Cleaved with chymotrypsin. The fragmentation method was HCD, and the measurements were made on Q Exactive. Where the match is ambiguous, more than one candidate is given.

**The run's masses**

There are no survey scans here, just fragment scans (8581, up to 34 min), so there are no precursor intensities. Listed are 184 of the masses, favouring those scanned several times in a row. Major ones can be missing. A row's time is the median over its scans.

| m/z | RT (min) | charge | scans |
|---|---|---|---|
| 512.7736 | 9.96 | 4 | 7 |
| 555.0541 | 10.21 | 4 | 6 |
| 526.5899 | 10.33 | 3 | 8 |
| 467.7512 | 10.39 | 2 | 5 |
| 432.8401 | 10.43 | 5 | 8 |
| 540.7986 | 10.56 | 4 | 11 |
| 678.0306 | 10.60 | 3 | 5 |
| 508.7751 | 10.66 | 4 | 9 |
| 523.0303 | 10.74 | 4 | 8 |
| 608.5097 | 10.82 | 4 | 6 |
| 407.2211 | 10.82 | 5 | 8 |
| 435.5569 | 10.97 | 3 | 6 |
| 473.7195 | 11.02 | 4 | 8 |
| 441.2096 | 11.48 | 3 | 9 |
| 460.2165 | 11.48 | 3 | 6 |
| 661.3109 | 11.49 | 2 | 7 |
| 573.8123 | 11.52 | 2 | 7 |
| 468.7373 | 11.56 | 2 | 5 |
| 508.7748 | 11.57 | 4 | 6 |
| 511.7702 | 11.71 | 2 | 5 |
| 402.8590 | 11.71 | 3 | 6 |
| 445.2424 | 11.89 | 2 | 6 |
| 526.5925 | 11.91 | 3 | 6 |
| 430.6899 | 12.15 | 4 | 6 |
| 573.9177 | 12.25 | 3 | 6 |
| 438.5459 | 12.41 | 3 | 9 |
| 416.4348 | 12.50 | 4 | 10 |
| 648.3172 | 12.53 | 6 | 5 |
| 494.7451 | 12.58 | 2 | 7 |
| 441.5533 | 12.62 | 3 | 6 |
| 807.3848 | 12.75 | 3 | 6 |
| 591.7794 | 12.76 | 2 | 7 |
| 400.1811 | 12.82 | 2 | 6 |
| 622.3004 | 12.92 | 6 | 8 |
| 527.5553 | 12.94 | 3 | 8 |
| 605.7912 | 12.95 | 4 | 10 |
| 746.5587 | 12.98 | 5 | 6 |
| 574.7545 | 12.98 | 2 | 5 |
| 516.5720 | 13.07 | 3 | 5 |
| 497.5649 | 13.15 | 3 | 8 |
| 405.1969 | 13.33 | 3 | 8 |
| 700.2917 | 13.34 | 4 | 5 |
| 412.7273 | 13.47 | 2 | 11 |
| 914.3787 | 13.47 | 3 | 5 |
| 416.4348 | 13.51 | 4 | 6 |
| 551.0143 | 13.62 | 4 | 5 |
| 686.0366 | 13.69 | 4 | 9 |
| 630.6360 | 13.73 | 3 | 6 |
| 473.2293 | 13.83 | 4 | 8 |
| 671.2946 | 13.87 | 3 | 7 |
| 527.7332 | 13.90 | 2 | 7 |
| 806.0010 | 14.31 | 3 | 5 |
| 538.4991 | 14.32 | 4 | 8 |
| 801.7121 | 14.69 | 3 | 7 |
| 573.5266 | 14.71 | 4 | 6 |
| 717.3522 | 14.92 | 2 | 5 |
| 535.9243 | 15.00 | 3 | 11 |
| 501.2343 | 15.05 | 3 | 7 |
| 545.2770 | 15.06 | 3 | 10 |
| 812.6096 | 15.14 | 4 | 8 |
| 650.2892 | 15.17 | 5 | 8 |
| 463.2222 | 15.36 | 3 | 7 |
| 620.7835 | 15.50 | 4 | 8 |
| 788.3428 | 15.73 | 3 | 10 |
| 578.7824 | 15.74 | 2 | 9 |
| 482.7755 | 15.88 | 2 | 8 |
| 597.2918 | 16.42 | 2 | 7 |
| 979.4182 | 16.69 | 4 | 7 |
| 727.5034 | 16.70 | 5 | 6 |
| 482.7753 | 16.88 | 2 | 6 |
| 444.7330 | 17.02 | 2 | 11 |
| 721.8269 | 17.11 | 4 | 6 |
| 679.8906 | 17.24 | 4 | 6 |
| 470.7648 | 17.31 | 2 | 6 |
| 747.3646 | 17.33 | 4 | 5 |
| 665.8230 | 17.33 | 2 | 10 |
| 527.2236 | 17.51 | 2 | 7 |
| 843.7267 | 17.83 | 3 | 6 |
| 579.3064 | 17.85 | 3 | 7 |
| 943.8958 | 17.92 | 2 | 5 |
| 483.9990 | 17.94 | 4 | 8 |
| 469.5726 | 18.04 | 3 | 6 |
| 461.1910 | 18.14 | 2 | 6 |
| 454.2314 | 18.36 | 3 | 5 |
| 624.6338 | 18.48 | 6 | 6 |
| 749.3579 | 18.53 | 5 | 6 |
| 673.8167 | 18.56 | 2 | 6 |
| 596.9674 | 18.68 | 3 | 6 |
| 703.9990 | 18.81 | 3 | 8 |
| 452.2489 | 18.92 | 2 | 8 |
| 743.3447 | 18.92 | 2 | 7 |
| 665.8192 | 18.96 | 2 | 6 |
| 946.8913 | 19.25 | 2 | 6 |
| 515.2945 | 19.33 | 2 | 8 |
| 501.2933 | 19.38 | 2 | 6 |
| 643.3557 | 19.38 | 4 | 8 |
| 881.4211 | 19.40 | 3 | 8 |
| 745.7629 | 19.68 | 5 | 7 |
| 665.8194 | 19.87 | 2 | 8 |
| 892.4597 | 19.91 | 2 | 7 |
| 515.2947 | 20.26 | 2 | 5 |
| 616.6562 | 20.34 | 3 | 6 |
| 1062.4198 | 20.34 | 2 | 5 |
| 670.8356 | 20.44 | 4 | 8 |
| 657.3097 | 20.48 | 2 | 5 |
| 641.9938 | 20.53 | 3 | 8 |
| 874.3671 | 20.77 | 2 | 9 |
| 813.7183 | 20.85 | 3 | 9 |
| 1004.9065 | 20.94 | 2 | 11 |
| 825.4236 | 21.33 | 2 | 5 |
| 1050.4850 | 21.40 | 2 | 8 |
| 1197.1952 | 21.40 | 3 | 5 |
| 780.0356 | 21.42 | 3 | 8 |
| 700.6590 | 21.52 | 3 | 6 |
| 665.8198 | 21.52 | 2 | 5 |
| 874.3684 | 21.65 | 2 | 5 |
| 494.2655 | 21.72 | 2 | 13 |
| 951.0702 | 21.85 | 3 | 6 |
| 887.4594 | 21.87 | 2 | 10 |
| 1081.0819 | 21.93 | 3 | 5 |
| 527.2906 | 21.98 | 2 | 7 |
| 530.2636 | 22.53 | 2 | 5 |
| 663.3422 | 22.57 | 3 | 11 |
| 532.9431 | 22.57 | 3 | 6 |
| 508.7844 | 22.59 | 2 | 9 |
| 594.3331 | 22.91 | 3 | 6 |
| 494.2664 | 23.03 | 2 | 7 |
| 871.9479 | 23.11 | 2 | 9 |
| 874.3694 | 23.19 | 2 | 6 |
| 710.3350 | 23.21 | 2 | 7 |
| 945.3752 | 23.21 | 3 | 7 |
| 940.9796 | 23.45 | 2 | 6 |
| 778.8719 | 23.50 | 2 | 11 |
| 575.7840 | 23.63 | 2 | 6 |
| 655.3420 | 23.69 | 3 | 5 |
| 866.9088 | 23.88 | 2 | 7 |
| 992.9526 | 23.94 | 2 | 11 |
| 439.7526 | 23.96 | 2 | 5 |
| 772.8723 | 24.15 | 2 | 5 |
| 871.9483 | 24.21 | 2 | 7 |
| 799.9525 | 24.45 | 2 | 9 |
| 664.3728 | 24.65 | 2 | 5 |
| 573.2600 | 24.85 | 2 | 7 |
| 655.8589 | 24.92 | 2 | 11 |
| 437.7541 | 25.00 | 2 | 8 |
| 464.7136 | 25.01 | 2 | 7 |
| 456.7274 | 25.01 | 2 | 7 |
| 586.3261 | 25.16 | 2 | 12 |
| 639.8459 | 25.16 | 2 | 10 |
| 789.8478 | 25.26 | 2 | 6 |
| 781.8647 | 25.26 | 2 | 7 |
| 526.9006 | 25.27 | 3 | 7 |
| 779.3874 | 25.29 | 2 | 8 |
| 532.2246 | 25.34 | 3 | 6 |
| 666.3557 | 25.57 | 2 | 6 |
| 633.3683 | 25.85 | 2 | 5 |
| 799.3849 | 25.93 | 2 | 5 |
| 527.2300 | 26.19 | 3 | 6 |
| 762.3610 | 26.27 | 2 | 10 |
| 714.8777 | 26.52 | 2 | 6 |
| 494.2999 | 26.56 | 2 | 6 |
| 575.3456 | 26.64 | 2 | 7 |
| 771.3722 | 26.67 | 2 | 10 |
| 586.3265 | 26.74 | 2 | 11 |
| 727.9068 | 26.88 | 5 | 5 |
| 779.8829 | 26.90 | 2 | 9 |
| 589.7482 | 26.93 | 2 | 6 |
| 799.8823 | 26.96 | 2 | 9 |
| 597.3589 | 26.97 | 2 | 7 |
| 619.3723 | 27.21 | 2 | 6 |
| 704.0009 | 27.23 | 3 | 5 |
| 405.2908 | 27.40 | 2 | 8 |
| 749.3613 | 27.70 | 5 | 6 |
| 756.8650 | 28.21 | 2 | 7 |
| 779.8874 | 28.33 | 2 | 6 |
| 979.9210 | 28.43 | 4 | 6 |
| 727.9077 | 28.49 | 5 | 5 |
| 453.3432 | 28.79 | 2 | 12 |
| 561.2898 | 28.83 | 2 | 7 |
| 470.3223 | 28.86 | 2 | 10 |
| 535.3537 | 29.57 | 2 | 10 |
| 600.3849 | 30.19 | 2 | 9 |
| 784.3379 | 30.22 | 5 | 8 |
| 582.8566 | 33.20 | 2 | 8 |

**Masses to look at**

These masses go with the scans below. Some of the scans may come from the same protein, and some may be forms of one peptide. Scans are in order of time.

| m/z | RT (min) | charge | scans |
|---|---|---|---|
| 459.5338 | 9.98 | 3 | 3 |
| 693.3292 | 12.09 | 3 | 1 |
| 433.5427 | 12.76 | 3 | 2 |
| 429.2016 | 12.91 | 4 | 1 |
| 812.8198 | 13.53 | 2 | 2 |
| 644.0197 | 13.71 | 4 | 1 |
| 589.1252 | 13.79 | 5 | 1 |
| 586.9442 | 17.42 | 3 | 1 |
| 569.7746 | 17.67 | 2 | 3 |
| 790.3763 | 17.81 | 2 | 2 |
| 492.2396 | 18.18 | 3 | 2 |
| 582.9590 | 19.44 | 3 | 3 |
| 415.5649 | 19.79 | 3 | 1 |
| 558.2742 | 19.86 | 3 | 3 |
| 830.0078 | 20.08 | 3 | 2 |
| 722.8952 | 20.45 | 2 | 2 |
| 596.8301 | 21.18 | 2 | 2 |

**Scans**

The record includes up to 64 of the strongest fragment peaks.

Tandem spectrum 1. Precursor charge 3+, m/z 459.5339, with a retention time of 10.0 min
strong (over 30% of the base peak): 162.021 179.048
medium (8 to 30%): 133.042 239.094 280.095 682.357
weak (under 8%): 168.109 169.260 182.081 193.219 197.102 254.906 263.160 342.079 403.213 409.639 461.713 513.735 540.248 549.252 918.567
Peptide matches:
- KLSSHEPC(cam)SATC(cam) - high, 90%
Explained peaks:
- 133.042: C(cam) immonium
- 179.048: y1
- 280.095: y2
- 513.735: b9^2
- 540.248: b10-18^2
- 549.252: b10^2

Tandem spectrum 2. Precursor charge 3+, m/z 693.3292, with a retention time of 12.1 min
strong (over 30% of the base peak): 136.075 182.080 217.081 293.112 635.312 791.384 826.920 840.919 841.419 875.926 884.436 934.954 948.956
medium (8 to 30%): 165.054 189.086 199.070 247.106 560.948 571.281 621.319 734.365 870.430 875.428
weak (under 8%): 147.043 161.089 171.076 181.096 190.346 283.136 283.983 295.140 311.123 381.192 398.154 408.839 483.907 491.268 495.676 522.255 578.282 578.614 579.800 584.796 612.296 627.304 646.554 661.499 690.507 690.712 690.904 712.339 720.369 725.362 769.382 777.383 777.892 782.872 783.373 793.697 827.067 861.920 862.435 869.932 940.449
Peptide matches:
- RIQQRQGNC(cam)QPTNVSEY - very high, 99%
Explained peaks:
- 136.075: Y immonium
- 182.080: y1
- 189.086: int(SE-28)
- 199.070: int(SE-18)
- 217.081: int(SE)
- 293.112: y2-18
- 311.123: y2
- 398.154: y3
- 491.268: b8^2
- 571.281: b9^2
- 635.312: b10^2
- 725.362: b12-18^2
- 734.365: b12^2
- 782.872: b13-17^2
- 783.373: b13-17^2 iso1
- 791.384: b13^2
- 840.919: b14^2
- 841.419: b14^2 iso1
- 875.428: b15-18^2
- 875.926: b15-17^2
- 884.436: b15^2
- 940.449: b16-17^2
- 948.956: b16^2

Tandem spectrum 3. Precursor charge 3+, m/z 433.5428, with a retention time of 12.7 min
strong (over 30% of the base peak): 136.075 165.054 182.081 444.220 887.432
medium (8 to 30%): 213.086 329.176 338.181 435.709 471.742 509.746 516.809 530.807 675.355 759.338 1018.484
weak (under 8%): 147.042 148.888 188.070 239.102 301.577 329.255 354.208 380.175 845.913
Peptide matches:
- KPPGHSAPDMVY - high, 90%
Explained peaks:
- 136.075: Y immonium
- 182.081: y1
- 213.086: int(PD)
- 329.176: b7-18^2
- 338.181: b7^2
- 435.709: b9-17^2
- 444.220: b9^2
- 509.746: b10^2
- 675.355: b7
- 887.432: b9
- 1018.484: b10

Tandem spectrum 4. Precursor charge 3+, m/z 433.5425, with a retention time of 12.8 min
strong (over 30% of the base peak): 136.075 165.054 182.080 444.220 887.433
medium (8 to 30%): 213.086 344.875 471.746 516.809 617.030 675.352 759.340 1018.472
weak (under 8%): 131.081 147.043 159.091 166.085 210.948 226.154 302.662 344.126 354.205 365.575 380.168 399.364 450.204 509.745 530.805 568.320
The same precursor as scan 3 and at about the same time. The peaks in common include that scan's b7, b9, b9^2, b10, b10^2 and y1.
Peptide matches:
- KPPGHSAPDMVY - very high, 99%
Explained peaks:
- 136.075: Y immonium
- 182.080: y1
- 213.086: int(PD)
- 226.154: b2
- 302.662: b6^2
- 344.126: int(PDM)
- 444.220: b9^2
- 450.204: int(PGHSA)
- 509.745: b10^2
- 675.352: b7
- 887.433: b9
- 1018.472: b10

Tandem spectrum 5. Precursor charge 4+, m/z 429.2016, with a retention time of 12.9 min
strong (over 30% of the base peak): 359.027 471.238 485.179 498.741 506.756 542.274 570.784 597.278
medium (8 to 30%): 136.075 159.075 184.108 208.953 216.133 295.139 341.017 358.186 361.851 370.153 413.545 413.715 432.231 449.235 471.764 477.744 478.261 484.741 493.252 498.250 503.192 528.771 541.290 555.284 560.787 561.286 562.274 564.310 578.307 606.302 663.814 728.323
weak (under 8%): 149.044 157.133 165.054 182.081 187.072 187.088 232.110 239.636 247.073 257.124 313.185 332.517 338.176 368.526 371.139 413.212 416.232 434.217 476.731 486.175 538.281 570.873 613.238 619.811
Peptide matches:
- QGAMDAGAASREHARW - very high, 99%
Explained peaks:
- 159.075: int(AS)
- 187.072: int(DA)
- 247.073: int(MD)
- 257.124: b3
- 338.176: y8^3
- 361.851: y9^3
- 370.153: b4-18
- 371.139: b4-17
- 432.231: y3
- 471.238: y7^2
- 485.179: b5-18
- 503.192: b5
- 506.756: y8^2
- 542.274: y9^2
- 562.274: y10-17^2
- 570.784: y10^2
- 606.302: y11^2
- 613.238: b7-18
- 663.814: y12^2

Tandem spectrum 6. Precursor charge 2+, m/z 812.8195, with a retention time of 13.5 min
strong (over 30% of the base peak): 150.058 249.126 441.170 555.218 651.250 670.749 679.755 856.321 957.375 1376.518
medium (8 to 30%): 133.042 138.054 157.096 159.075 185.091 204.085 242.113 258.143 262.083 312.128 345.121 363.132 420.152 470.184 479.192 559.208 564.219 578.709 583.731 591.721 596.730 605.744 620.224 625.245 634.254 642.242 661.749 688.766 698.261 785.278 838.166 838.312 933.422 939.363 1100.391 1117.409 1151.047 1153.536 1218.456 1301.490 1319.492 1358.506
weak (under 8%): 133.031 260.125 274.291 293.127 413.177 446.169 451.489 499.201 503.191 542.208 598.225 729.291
Peptide matches:
- SSHEPC(cam)SATC(cam)TTGVM - very high, 99%
Explained peaks:
- 133.042: C(cam) immonium
- 150.058: y1
- 157.096: int(GV)
- 159.075: int(SA)
- 242.113: int(SAT-18)
- 249.126: y2
- 258.143: int(TGV)
- 260.125: int(SAT)
- 262.083: int(TC(cam))
- 312.128: b3
- 345.121: int(PC(cam)S)
- 363.132: int(TC(cam)T)
- 413.177: a4
- 420.152: int(C(cam)SAT)
- 441.170: b4
- 470.184: b9-18^2
- 479.192: b9^2
- 559.208: b10^2
- 651.250: b12-18^2
- 679.755: b13-18^2
- 688.766: b13^2
- 698.261: b6
- 729.291: b14-18^2
- 785.278: b7
- 838.312: b8-18
- 856.321: b8
- 939.363: b9-18
- 957.375: b9
- 1117.409: b10
- 1218.456: b11
- 1301.490: b12-18
- 1319.492: b12
- 1358.506: b13-18
- 1376.518: b13

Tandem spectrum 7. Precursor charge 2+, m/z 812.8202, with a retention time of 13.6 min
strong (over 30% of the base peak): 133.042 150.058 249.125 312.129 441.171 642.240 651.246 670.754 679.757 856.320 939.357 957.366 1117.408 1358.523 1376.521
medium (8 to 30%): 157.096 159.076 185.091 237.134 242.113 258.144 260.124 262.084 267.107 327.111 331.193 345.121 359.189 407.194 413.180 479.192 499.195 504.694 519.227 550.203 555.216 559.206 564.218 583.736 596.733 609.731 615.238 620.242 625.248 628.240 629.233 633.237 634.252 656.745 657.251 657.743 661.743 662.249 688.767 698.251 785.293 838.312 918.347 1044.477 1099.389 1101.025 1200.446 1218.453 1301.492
Same precursor as scan 6 and at about the same time. Shared peaks include that scan's b9^2, b10, b10^2, b11, b13, b13^2, y1 and y2.
Peptide matches:
- SSHEPC(cam)SATC(cam)TTGVM - very high, 99%
Explained peaks:
- 133.042: C(cam) immonium
- 150.058: y1
- 157.096: int(GV)
- 159.076: int(SA)
- 242.113: int(SAT-18)
- 249.125: y2
- 258.144: int(TGV)
- 260.124: int(SAT)
- 262.084: int(TC(cam))
- 267.107: int(HE)
- 312.129: b3
- 327.111: int(PC(cam)S-18)
- 345.121: int(PC(cam)S)
- 407.194: y4
- 413.180: a4
- 441.171: b4
- 479.192: b9^2
- 550.203: b10-18^2
- 559.206: b10^2
- 609.731: b11^2
- 651.246: b12-18^2
- 679.757: b13-18^2
- 688.767: b13^2
- 698.251: b6
- 785.293: b7
- 838.312: b8-18
- 856.320: b8
- 939.357: b9-18
- 957.366: b9
- 1099.389: b10-18
- 1117.408: b10
- 1200.446: b11-18
- 1218.453: b11
- 1301.492: b12-18
- 1358.523: b13-18
- 1376.521: b13

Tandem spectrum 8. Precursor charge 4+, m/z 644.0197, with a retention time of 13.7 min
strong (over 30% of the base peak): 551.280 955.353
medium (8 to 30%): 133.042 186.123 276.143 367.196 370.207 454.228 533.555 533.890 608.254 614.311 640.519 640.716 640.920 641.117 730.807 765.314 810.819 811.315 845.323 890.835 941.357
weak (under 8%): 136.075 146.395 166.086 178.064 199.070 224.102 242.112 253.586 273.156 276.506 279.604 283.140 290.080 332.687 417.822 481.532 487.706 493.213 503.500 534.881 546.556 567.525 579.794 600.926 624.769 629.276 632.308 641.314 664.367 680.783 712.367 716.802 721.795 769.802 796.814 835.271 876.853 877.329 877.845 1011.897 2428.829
Peptide matches:
- C(cam)PDARSRC(cam)PDGSTC(cam)C(cam)ELPSGKY - high, 90%
Explained peaks:
- 133.042: a1
- 136.075: Y immonium
- 186.123: int(GK)
- 224.102: int(PSG-18)
- 242.112: int(PSG)
- 273.156: int(SGK)
- 276.143: y5^2
- 290.080: int(C(cam)E)
- 332.687: y6^2
- 367.196: y3
- 370.207: int(PSGK)
- 454.228: y4
- 493.213: b8-18^2
- 551.280: y5
- 608.254: b10^2
- 664.367: y6
- 721.795: b13-18^2
- 730.807: b13^2
- 810.819: b14^2
- 811.315: b14^2 iso1
- 890.835: b15^2
- 955.353: b16^2
- 1011.897: b17^2

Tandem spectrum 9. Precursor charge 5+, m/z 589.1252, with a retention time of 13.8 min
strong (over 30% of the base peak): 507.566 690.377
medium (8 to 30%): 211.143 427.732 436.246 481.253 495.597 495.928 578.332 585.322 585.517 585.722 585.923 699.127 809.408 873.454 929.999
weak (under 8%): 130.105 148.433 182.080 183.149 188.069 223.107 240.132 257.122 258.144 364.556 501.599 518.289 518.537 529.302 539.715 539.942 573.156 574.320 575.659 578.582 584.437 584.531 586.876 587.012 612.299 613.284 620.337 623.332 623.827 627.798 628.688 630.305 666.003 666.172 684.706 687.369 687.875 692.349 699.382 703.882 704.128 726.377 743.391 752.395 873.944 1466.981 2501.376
Peptide matches:
- KEEKDIKPIIKDEKGRVGSGSGRNLW selected as M+2 - high, 90%
Explained peaks:
- 183.149: int(PI-28)
- 211.143: int(PI)
- 240.132: b2-18
- 258.144: b2
- 427.732: b7-17^2
- 436.246: b7^2
- 501.599: y14^3
- 539.942: y15^3
- 585.322: p-17^5
- 585.517: p-17^5 iso1
- 585.722: p-17^5 iso2
- 585.923: p-17^5 iso3
- 612.299: b5-18
- 613.284: b5-17
- 620.337: y17^3
- 623.332: y12^2
- 630.305: b5
- 687.369: y13^2
- 687.875: y13^2 iso1
- 690.377: y19^3
- 743.391: b6
- 809.408: y15^2
- 873.454: y16^2
- 929.999: y17^2

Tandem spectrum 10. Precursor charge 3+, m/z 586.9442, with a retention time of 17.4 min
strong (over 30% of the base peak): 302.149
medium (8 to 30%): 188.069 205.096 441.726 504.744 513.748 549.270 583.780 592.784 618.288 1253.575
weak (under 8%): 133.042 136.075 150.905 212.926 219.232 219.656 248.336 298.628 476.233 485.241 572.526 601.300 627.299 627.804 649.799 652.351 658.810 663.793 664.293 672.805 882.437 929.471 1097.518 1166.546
Peptide matches:
- RGTHSLTESGASC(cam)LPW - very high, 99%
Explained peaks:
- 133.042: C(cam) immonium
- 205.096: y1
- 302.149: y2
- 441.726: b8^2
- 476.233: b9-18^2
- 485.241: b9^2
- 504.744: b10-18^2
- 513.748: b10^2
- 549.270: b11^2
- 583.780: b12-18^2
- 592.784: b12^2
- 652.351: b6
- 663.793: b13-18^2
- 664.293: b13-17^2
- 672.805: b13^2
- 882.437: b8
- 1097.518: b11
- 1166.546: b12-18

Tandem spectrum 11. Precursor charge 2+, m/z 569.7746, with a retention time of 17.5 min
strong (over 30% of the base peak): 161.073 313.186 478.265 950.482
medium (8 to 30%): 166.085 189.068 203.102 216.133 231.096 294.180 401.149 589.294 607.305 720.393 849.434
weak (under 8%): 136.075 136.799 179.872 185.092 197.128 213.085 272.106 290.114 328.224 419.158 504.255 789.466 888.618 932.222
Peptide matches:
- GMTELEPSKF - very high, 99%
Explained peaks:
- 161.073: a2
- 166.085: y1
- 185.092: int(PS)
- 189.068: b2
- 203.102: int(TE-28)
- 213.085: int(TE-18)
- 216.133: int(SK)
- 231.096: int(TE)
- 272.106: b3-18
- 290.114: b3
- 294.180: y2
- 313.186: int(PSK)
- 401.149: b4-18
- 419.158: b4
- 478.265: y4
- 589.294: y5-18
- 607.305: y5
- 720.393: y6
- 849.434: y7
- 950.482: y8

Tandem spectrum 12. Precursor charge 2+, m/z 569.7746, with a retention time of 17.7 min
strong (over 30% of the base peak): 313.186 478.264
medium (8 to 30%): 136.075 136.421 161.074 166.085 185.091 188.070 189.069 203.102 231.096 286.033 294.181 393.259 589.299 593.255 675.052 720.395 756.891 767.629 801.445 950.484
The same precursor as scan 11 and at about the same time. Recurring here: scan 11's b2, y1, y2, y4, y6 and y8.
Peptide matches:
- GMTELEPSKF - very high, 99%
Explained peaks:
- 161.074: a2
- 166.085: y1
- 185.091: int(PS)
- 189.069: b2
- 203.102: int(TE-28)
- 231.096: int(TE)
- 294.181: y2
- 313.186: int(PSK)
- 478.264: y4
- 589.299: y5-18
- 720.395: y6
- 950.484: y8

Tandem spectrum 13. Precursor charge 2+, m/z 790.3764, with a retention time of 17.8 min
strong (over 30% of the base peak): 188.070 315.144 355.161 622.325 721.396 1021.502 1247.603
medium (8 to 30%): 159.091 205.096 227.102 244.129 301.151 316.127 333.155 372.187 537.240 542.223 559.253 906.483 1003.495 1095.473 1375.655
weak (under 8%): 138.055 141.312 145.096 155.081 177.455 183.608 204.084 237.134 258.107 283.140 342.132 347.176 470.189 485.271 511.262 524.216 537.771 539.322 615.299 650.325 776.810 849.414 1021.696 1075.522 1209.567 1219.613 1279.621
Peptide matches:
- ATQAIHVGQDPEQW - very high, 99%
Explained peaks:
- 145.096: a2
- 155.081: b2-18
- 159.091: W immonium
- 205.096: y1
- 227.102: int(PE)
- 237.134: int(HV)
- 258.107: int(EQ)
- 283.140: b3-18
- 301.151: b3
- 315.144: y2-18
- 316.127: y2-17
- 333.155: y2
- 342.132: int(DPE)
- 355.161: b4-17
- 372.187: b4
- 470.189: int(QDPE)
- 485.271: b5
- 511.262: b10^2
- 542.223: y4-17
- 559.253: y4
- 615.299: b12-18^2
- 622.325: b6
- 721.396: b7
- 906.483: b9
- 1003.495: b10-18
- 1021.502: b10
- 1095.473: y9
- 1219.613: a12
- 1247.603: b12
- 1279.621: y11
- 1375.655: b13

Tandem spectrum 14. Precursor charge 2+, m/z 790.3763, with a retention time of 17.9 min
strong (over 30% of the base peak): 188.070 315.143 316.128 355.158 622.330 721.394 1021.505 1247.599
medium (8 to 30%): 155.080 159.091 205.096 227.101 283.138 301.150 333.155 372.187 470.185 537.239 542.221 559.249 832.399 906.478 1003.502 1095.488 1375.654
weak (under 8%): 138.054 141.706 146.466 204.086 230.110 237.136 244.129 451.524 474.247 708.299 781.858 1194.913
The same precursor as scan 13 and at about the same time. Recurring here: that scan's b9, b10, b12, b13, y1, y2, y4 and y9.
Peptide matches:
- ATQAIHVGQDPEQW - very high, 99%
Explained peaks:
- 155.080: b2-18
- 159.091: W immonium
- 205.096: y1
- 227.101: int(PE)
- 237.136: int(HV)
- 283.138: b3-18
- 301.150: b3
- 315.143: y2-18
- 316.128: y2-17
- 333.155: y2
- 355.158: b4-17
- 372.187: b4
- 470.185: int(QDPE)
- 542.221: y4-17
- 559.249: y4
- 622.330: b6
- 721.394: b7
- 781.858: p-17^2
- 906.478: b9
- 1003.502: b10-18
- 1021.505: b10
- 1095.488: y9
- 1247.599: b12
- 1375.654: b13

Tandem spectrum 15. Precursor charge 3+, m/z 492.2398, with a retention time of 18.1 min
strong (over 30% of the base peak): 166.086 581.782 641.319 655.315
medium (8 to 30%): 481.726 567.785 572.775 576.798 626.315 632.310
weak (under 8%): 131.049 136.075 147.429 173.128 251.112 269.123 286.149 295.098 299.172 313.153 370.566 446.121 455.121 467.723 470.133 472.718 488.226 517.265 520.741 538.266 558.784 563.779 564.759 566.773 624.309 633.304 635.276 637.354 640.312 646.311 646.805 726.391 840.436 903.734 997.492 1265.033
Peptide matches:
- ERYGENGRLSFF - very high, 99%
Explained peaks:
- 136.075: Y immonium
- 166.086: y1
- 269.123: b2-17
- 286.149: b2
- 313.153: y2
- 472.718: b8-18^2
- 481.726: b8^2
- 488.226: b4-18
- 538.266: b9^2
- 572.775: b10-18^2
- 581.782: b10^2
- 635.276: b5
- 646.311: b11-18^2
- 646.805: b11-17^2
- 655.315: b11^2
- 726.391: y6
- 840.436: y7

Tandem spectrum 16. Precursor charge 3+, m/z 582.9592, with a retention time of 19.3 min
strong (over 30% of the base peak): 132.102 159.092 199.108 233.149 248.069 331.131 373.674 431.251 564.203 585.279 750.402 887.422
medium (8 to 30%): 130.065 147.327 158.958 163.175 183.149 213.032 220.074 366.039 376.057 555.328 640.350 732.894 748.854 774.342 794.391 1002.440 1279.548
Peptide matches:
- SC(cam)C(cam)RPLLDKWPTTL - very high, 99%
Explained peaks:
- 132.102: y1
- 159.092: W immonium
- 199.108: int(PT)
- 220.074: a2
- 233.149: y2
- 248.069: b2
- 331.131: b5^2
- 431.251: y4
- 564.203: b4
- 748.854: b12-18^2
- 750.402: y12^2
- 774.342: b6
- 887.422: b7
- 1002.440: b8

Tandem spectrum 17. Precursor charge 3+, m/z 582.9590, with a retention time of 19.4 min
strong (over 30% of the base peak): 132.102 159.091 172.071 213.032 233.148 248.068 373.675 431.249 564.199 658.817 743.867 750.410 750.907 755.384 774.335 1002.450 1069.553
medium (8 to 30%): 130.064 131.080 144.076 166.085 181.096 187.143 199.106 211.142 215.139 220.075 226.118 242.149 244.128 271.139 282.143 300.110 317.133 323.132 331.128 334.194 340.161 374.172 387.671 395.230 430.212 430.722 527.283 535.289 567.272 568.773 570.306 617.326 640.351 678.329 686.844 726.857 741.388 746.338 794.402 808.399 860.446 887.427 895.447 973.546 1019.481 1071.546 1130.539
The same precursor as scan 16 and at about the same time. Recurring here: that scan's b5^2, b6, b7, b8, y1, y2, y4 and y12^2.
Peptide matches:
- SC(cam)C(cam)RPLLDKWPTTL - very high, 99%
Explained peaks:
- 132.102: y1
- 159.091: W immonium
- 181.096: int(PT-18)
- 199.106: int(PT)
- 211.142: int(PL)
- 215.139: y2-18
- 220.075: a2
- 233.148: y2
- 244.128: int(DK)
- 248.068: b2
- 331.128: b5^2
- 334.194: y3
- 387.671: b6^2
- 430.722: y7^2
- 431.249: y4
- 564.199: b4
- 617.326: y5
- 658.817: b10^2
- 741.388: y12-18^2
- 746.338: a6
- 750.410: y12^2
- 750.907: y12^2 iso1
- 774.335: b6
- 808.399: b13^2
- 860.446: y7
- 887.427: b7
- 973.546: y8
- 1002.450: b8
- 1130.539: b9

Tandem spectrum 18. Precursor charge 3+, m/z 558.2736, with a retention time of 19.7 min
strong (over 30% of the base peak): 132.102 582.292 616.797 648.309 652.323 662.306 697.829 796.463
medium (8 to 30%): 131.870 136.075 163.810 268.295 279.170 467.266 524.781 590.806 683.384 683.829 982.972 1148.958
Peptide matches:
- ERVANILHDDC(cam)AFL - very high, 99%
Explained peaks:
- 132.102: y1
- 279.170: y2
- 467.266: b8^2
- 524.781: b9^2
- 582.292: b10^2
- 662.306: b11^2
- 683.384: b6
- 697.829: b12^2
- 796.463: b7

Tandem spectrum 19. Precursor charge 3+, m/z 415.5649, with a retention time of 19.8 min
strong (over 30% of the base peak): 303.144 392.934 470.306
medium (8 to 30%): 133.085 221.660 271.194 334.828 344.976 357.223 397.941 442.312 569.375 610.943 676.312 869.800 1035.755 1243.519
Peptide matches:
- TRVIVEMIHF - high, 90%
Explained peaks:
- 303.144: y2
- 357.223: b3
- 442.312: a4
- 470.306: b4
- 569.375: b5
- 676.312: y5

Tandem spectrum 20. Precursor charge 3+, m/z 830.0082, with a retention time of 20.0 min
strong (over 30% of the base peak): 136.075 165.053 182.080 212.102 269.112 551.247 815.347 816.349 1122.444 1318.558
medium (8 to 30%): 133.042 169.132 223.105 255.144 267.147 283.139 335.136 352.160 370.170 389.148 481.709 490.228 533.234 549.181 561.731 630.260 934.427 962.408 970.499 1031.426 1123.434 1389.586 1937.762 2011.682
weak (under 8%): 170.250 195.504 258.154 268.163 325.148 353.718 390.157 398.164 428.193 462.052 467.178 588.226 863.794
Peptide matches:
- TRC(cam)PDGQFC(cam)PVAC(cam)C(cam)LDPGGASY - high, 90%
Explained peaks:
- 133.042: C(cam) immonium
- 136.075: Y immonium
- 182.080: y1
- 212.102: int(PGG)
- 258.154: b2
- 268.163: int(PVA)
- 269.112: y2
- 283.139: int(PGGA)
- 370.170: int(PGGAS)
- 389.148: int(C(cam)LD)
- 398.164: int(PDGQ)
- 428.193: int(C(cam)PVA)
- 481.709: b8^2
- 533.234: y6-18
- 549.181: int(C(cam)C(cam)LD)
- 551.247: y6
- 561.731: b9^2
- 588.226: int(PVAC(cam)C(cam))
- 630.260: b5
- 815.347: b7
- 962.408: b8
- 1122.444: b9
- 1318.558: b11
- 1389.586: b12
- 1937.762: b16

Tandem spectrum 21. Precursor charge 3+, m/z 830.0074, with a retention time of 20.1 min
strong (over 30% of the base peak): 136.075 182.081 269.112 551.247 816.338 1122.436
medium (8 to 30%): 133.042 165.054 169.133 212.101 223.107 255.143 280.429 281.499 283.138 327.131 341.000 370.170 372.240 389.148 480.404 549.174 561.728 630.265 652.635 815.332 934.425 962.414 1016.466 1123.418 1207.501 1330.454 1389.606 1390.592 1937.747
The same precursor as scan 20 and at about the same time. Shared peaks include scan 20's b8, b9, b9^2, b12, b16, y1, y2 and y6.
Peptide matches:
- TRC(cam)PDGQFC(cam)PVAC(cam)C(cam)LDPGGASY - high, 90%
Explained peaks:
- 133.042: C(cam) immonium
- 136.075: Y immonium
- 182.081: y1
- 212.101: int(PGG)
- 269.112: y2
- 283.138: int(PGGA)
- 327.131: int(DPGG)
- 370.170: int(PGGAS)
- 389.148: int(C(cam)LD)
- 549.174: int(C(cam)C(cam)LD)
- 551.247: y6
- 561.728: b9^2
- 630.265: b5
- 815.332: b7
- 962.414: b8
- 1122.436: b9
- 1389.606: b12
- 1937.747: b16

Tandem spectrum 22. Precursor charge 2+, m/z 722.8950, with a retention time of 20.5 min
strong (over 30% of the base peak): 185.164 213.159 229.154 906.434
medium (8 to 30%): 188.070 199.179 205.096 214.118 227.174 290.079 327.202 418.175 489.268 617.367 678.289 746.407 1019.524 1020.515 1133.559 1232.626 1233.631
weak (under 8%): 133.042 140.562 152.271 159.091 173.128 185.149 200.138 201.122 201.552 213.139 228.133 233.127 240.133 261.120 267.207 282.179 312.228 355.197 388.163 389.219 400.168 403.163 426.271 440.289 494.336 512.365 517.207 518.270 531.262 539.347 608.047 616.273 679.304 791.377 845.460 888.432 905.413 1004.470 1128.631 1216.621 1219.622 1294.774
Peptide matches:
- VLVNLC(cam)EKPYPL - very high, 99%
Explained peaks:
- 133.042: C(cam) immonium
- 185.164: a2
- 200.138: int(NL-28)
- 213.159: b2
- 214.118: int(VN)
- 228.133: int(NL)
- 229.154: y2
- 233.127: int(PY-28)
- 261.120: int(PY)
- 290.079: int(C(cam)E)
- 312.228: b3
- 327.202: int(LVN)
- 355.197: int(EKP)
- 388.163: int(NLC(cam))
- 389.219: int(KPY)
- 403.163: int(LC(cam)E)
- 418.175: int(C(cam)EK)
- 426.271: b4
- 489.268: y4
- 517.207: int(NLC(cam)E)
- 531.262: int(LC(cam)EK)
- 539.347: b5
- 617.367: y5
- 746.407: y6
- 888.432: y7-18
- 906.434: y7
- 1019.524: y8
- 1133.559: y9
- 1216.621: b10
- 1232.626: y10
- 1233.631: y10 iso1

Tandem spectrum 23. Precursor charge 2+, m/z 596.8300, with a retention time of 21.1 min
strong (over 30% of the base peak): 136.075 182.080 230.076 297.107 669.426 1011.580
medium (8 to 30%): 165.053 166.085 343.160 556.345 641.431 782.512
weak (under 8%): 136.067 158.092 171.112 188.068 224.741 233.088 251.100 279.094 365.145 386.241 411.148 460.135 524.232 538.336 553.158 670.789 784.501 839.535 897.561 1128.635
Peptide matches:
- KGSLGILLGGDY - very high, 99%
Explained peaks:
- 136.075: Y immonium
- 171.112: int(LG)
- 182.080: y1
- 230.076: int(GGD)
- 279.094: y2-18
- 297.107: y2
- 343.160: int(LGGD)
- 386.241: b4
- 411.148: y4
- 524.232: y5
- 538.336: b6-18
- 556.345: b6
- 641.431: a7
- 669.426: b7
- 782.512: b8
- 839.535: b9
- 1011.580: b11

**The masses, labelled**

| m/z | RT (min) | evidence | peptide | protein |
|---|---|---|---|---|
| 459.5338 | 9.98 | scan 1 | KLSSHEPC(cam)SATC(cam) | Adamtsl2 |
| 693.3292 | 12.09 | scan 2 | RIQQRQGNC(cam)QPTNVSEY | - |
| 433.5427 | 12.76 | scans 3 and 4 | KPPGHSAPDMVY | - |
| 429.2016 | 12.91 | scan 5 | QGAMDAGAASREHARW | - |
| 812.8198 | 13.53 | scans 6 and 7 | SSHEPC(cam)SATC(cam)TTGVM | Adamtsl2 |
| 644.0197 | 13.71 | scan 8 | C(cam)PDARSRC(cam)PDGSTC(cam)C(cam)ELPSGKY | - |
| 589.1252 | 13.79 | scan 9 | KEEKDIKPIIKDEKGRVGSGSGRNLW selected as M+2 | - |
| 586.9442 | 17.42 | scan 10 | RGTHSLTESGASC(cam)LPW | - |
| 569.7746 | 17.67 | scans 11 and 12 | GMTELEPSKF | - |
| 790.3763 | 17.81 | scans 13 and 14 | ATQAIHVGQDPEQW | - |
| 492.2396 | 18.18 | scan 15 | ERYGENGRLSFF | - |
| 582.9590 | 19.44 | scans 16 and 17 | SC(cam)C(cam)RPLLDKWPTTL | - |
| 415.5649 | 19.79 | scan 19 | TRVIVEMIHF | - |
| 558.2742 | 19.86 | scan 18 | ERVANILHDDC(cam)AFL | - |
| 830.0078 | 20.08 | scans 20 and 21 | TRC(cam)PDGQFC(cam)PVAC(cam)C(cam)LDPGGASY | - |
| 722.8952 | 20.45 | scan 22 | VLVNLC(cam)EKPYPL | - |
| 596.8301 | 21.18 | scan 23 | KGSLGILLGGDY | - |

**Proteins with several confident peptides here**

- Scans 1, 6 and 7: 2 peptides of ADAMTS-like protein 2 (Adamtsl2, Q7TSK7). These scans cover residues 575-591 of its 957 residues.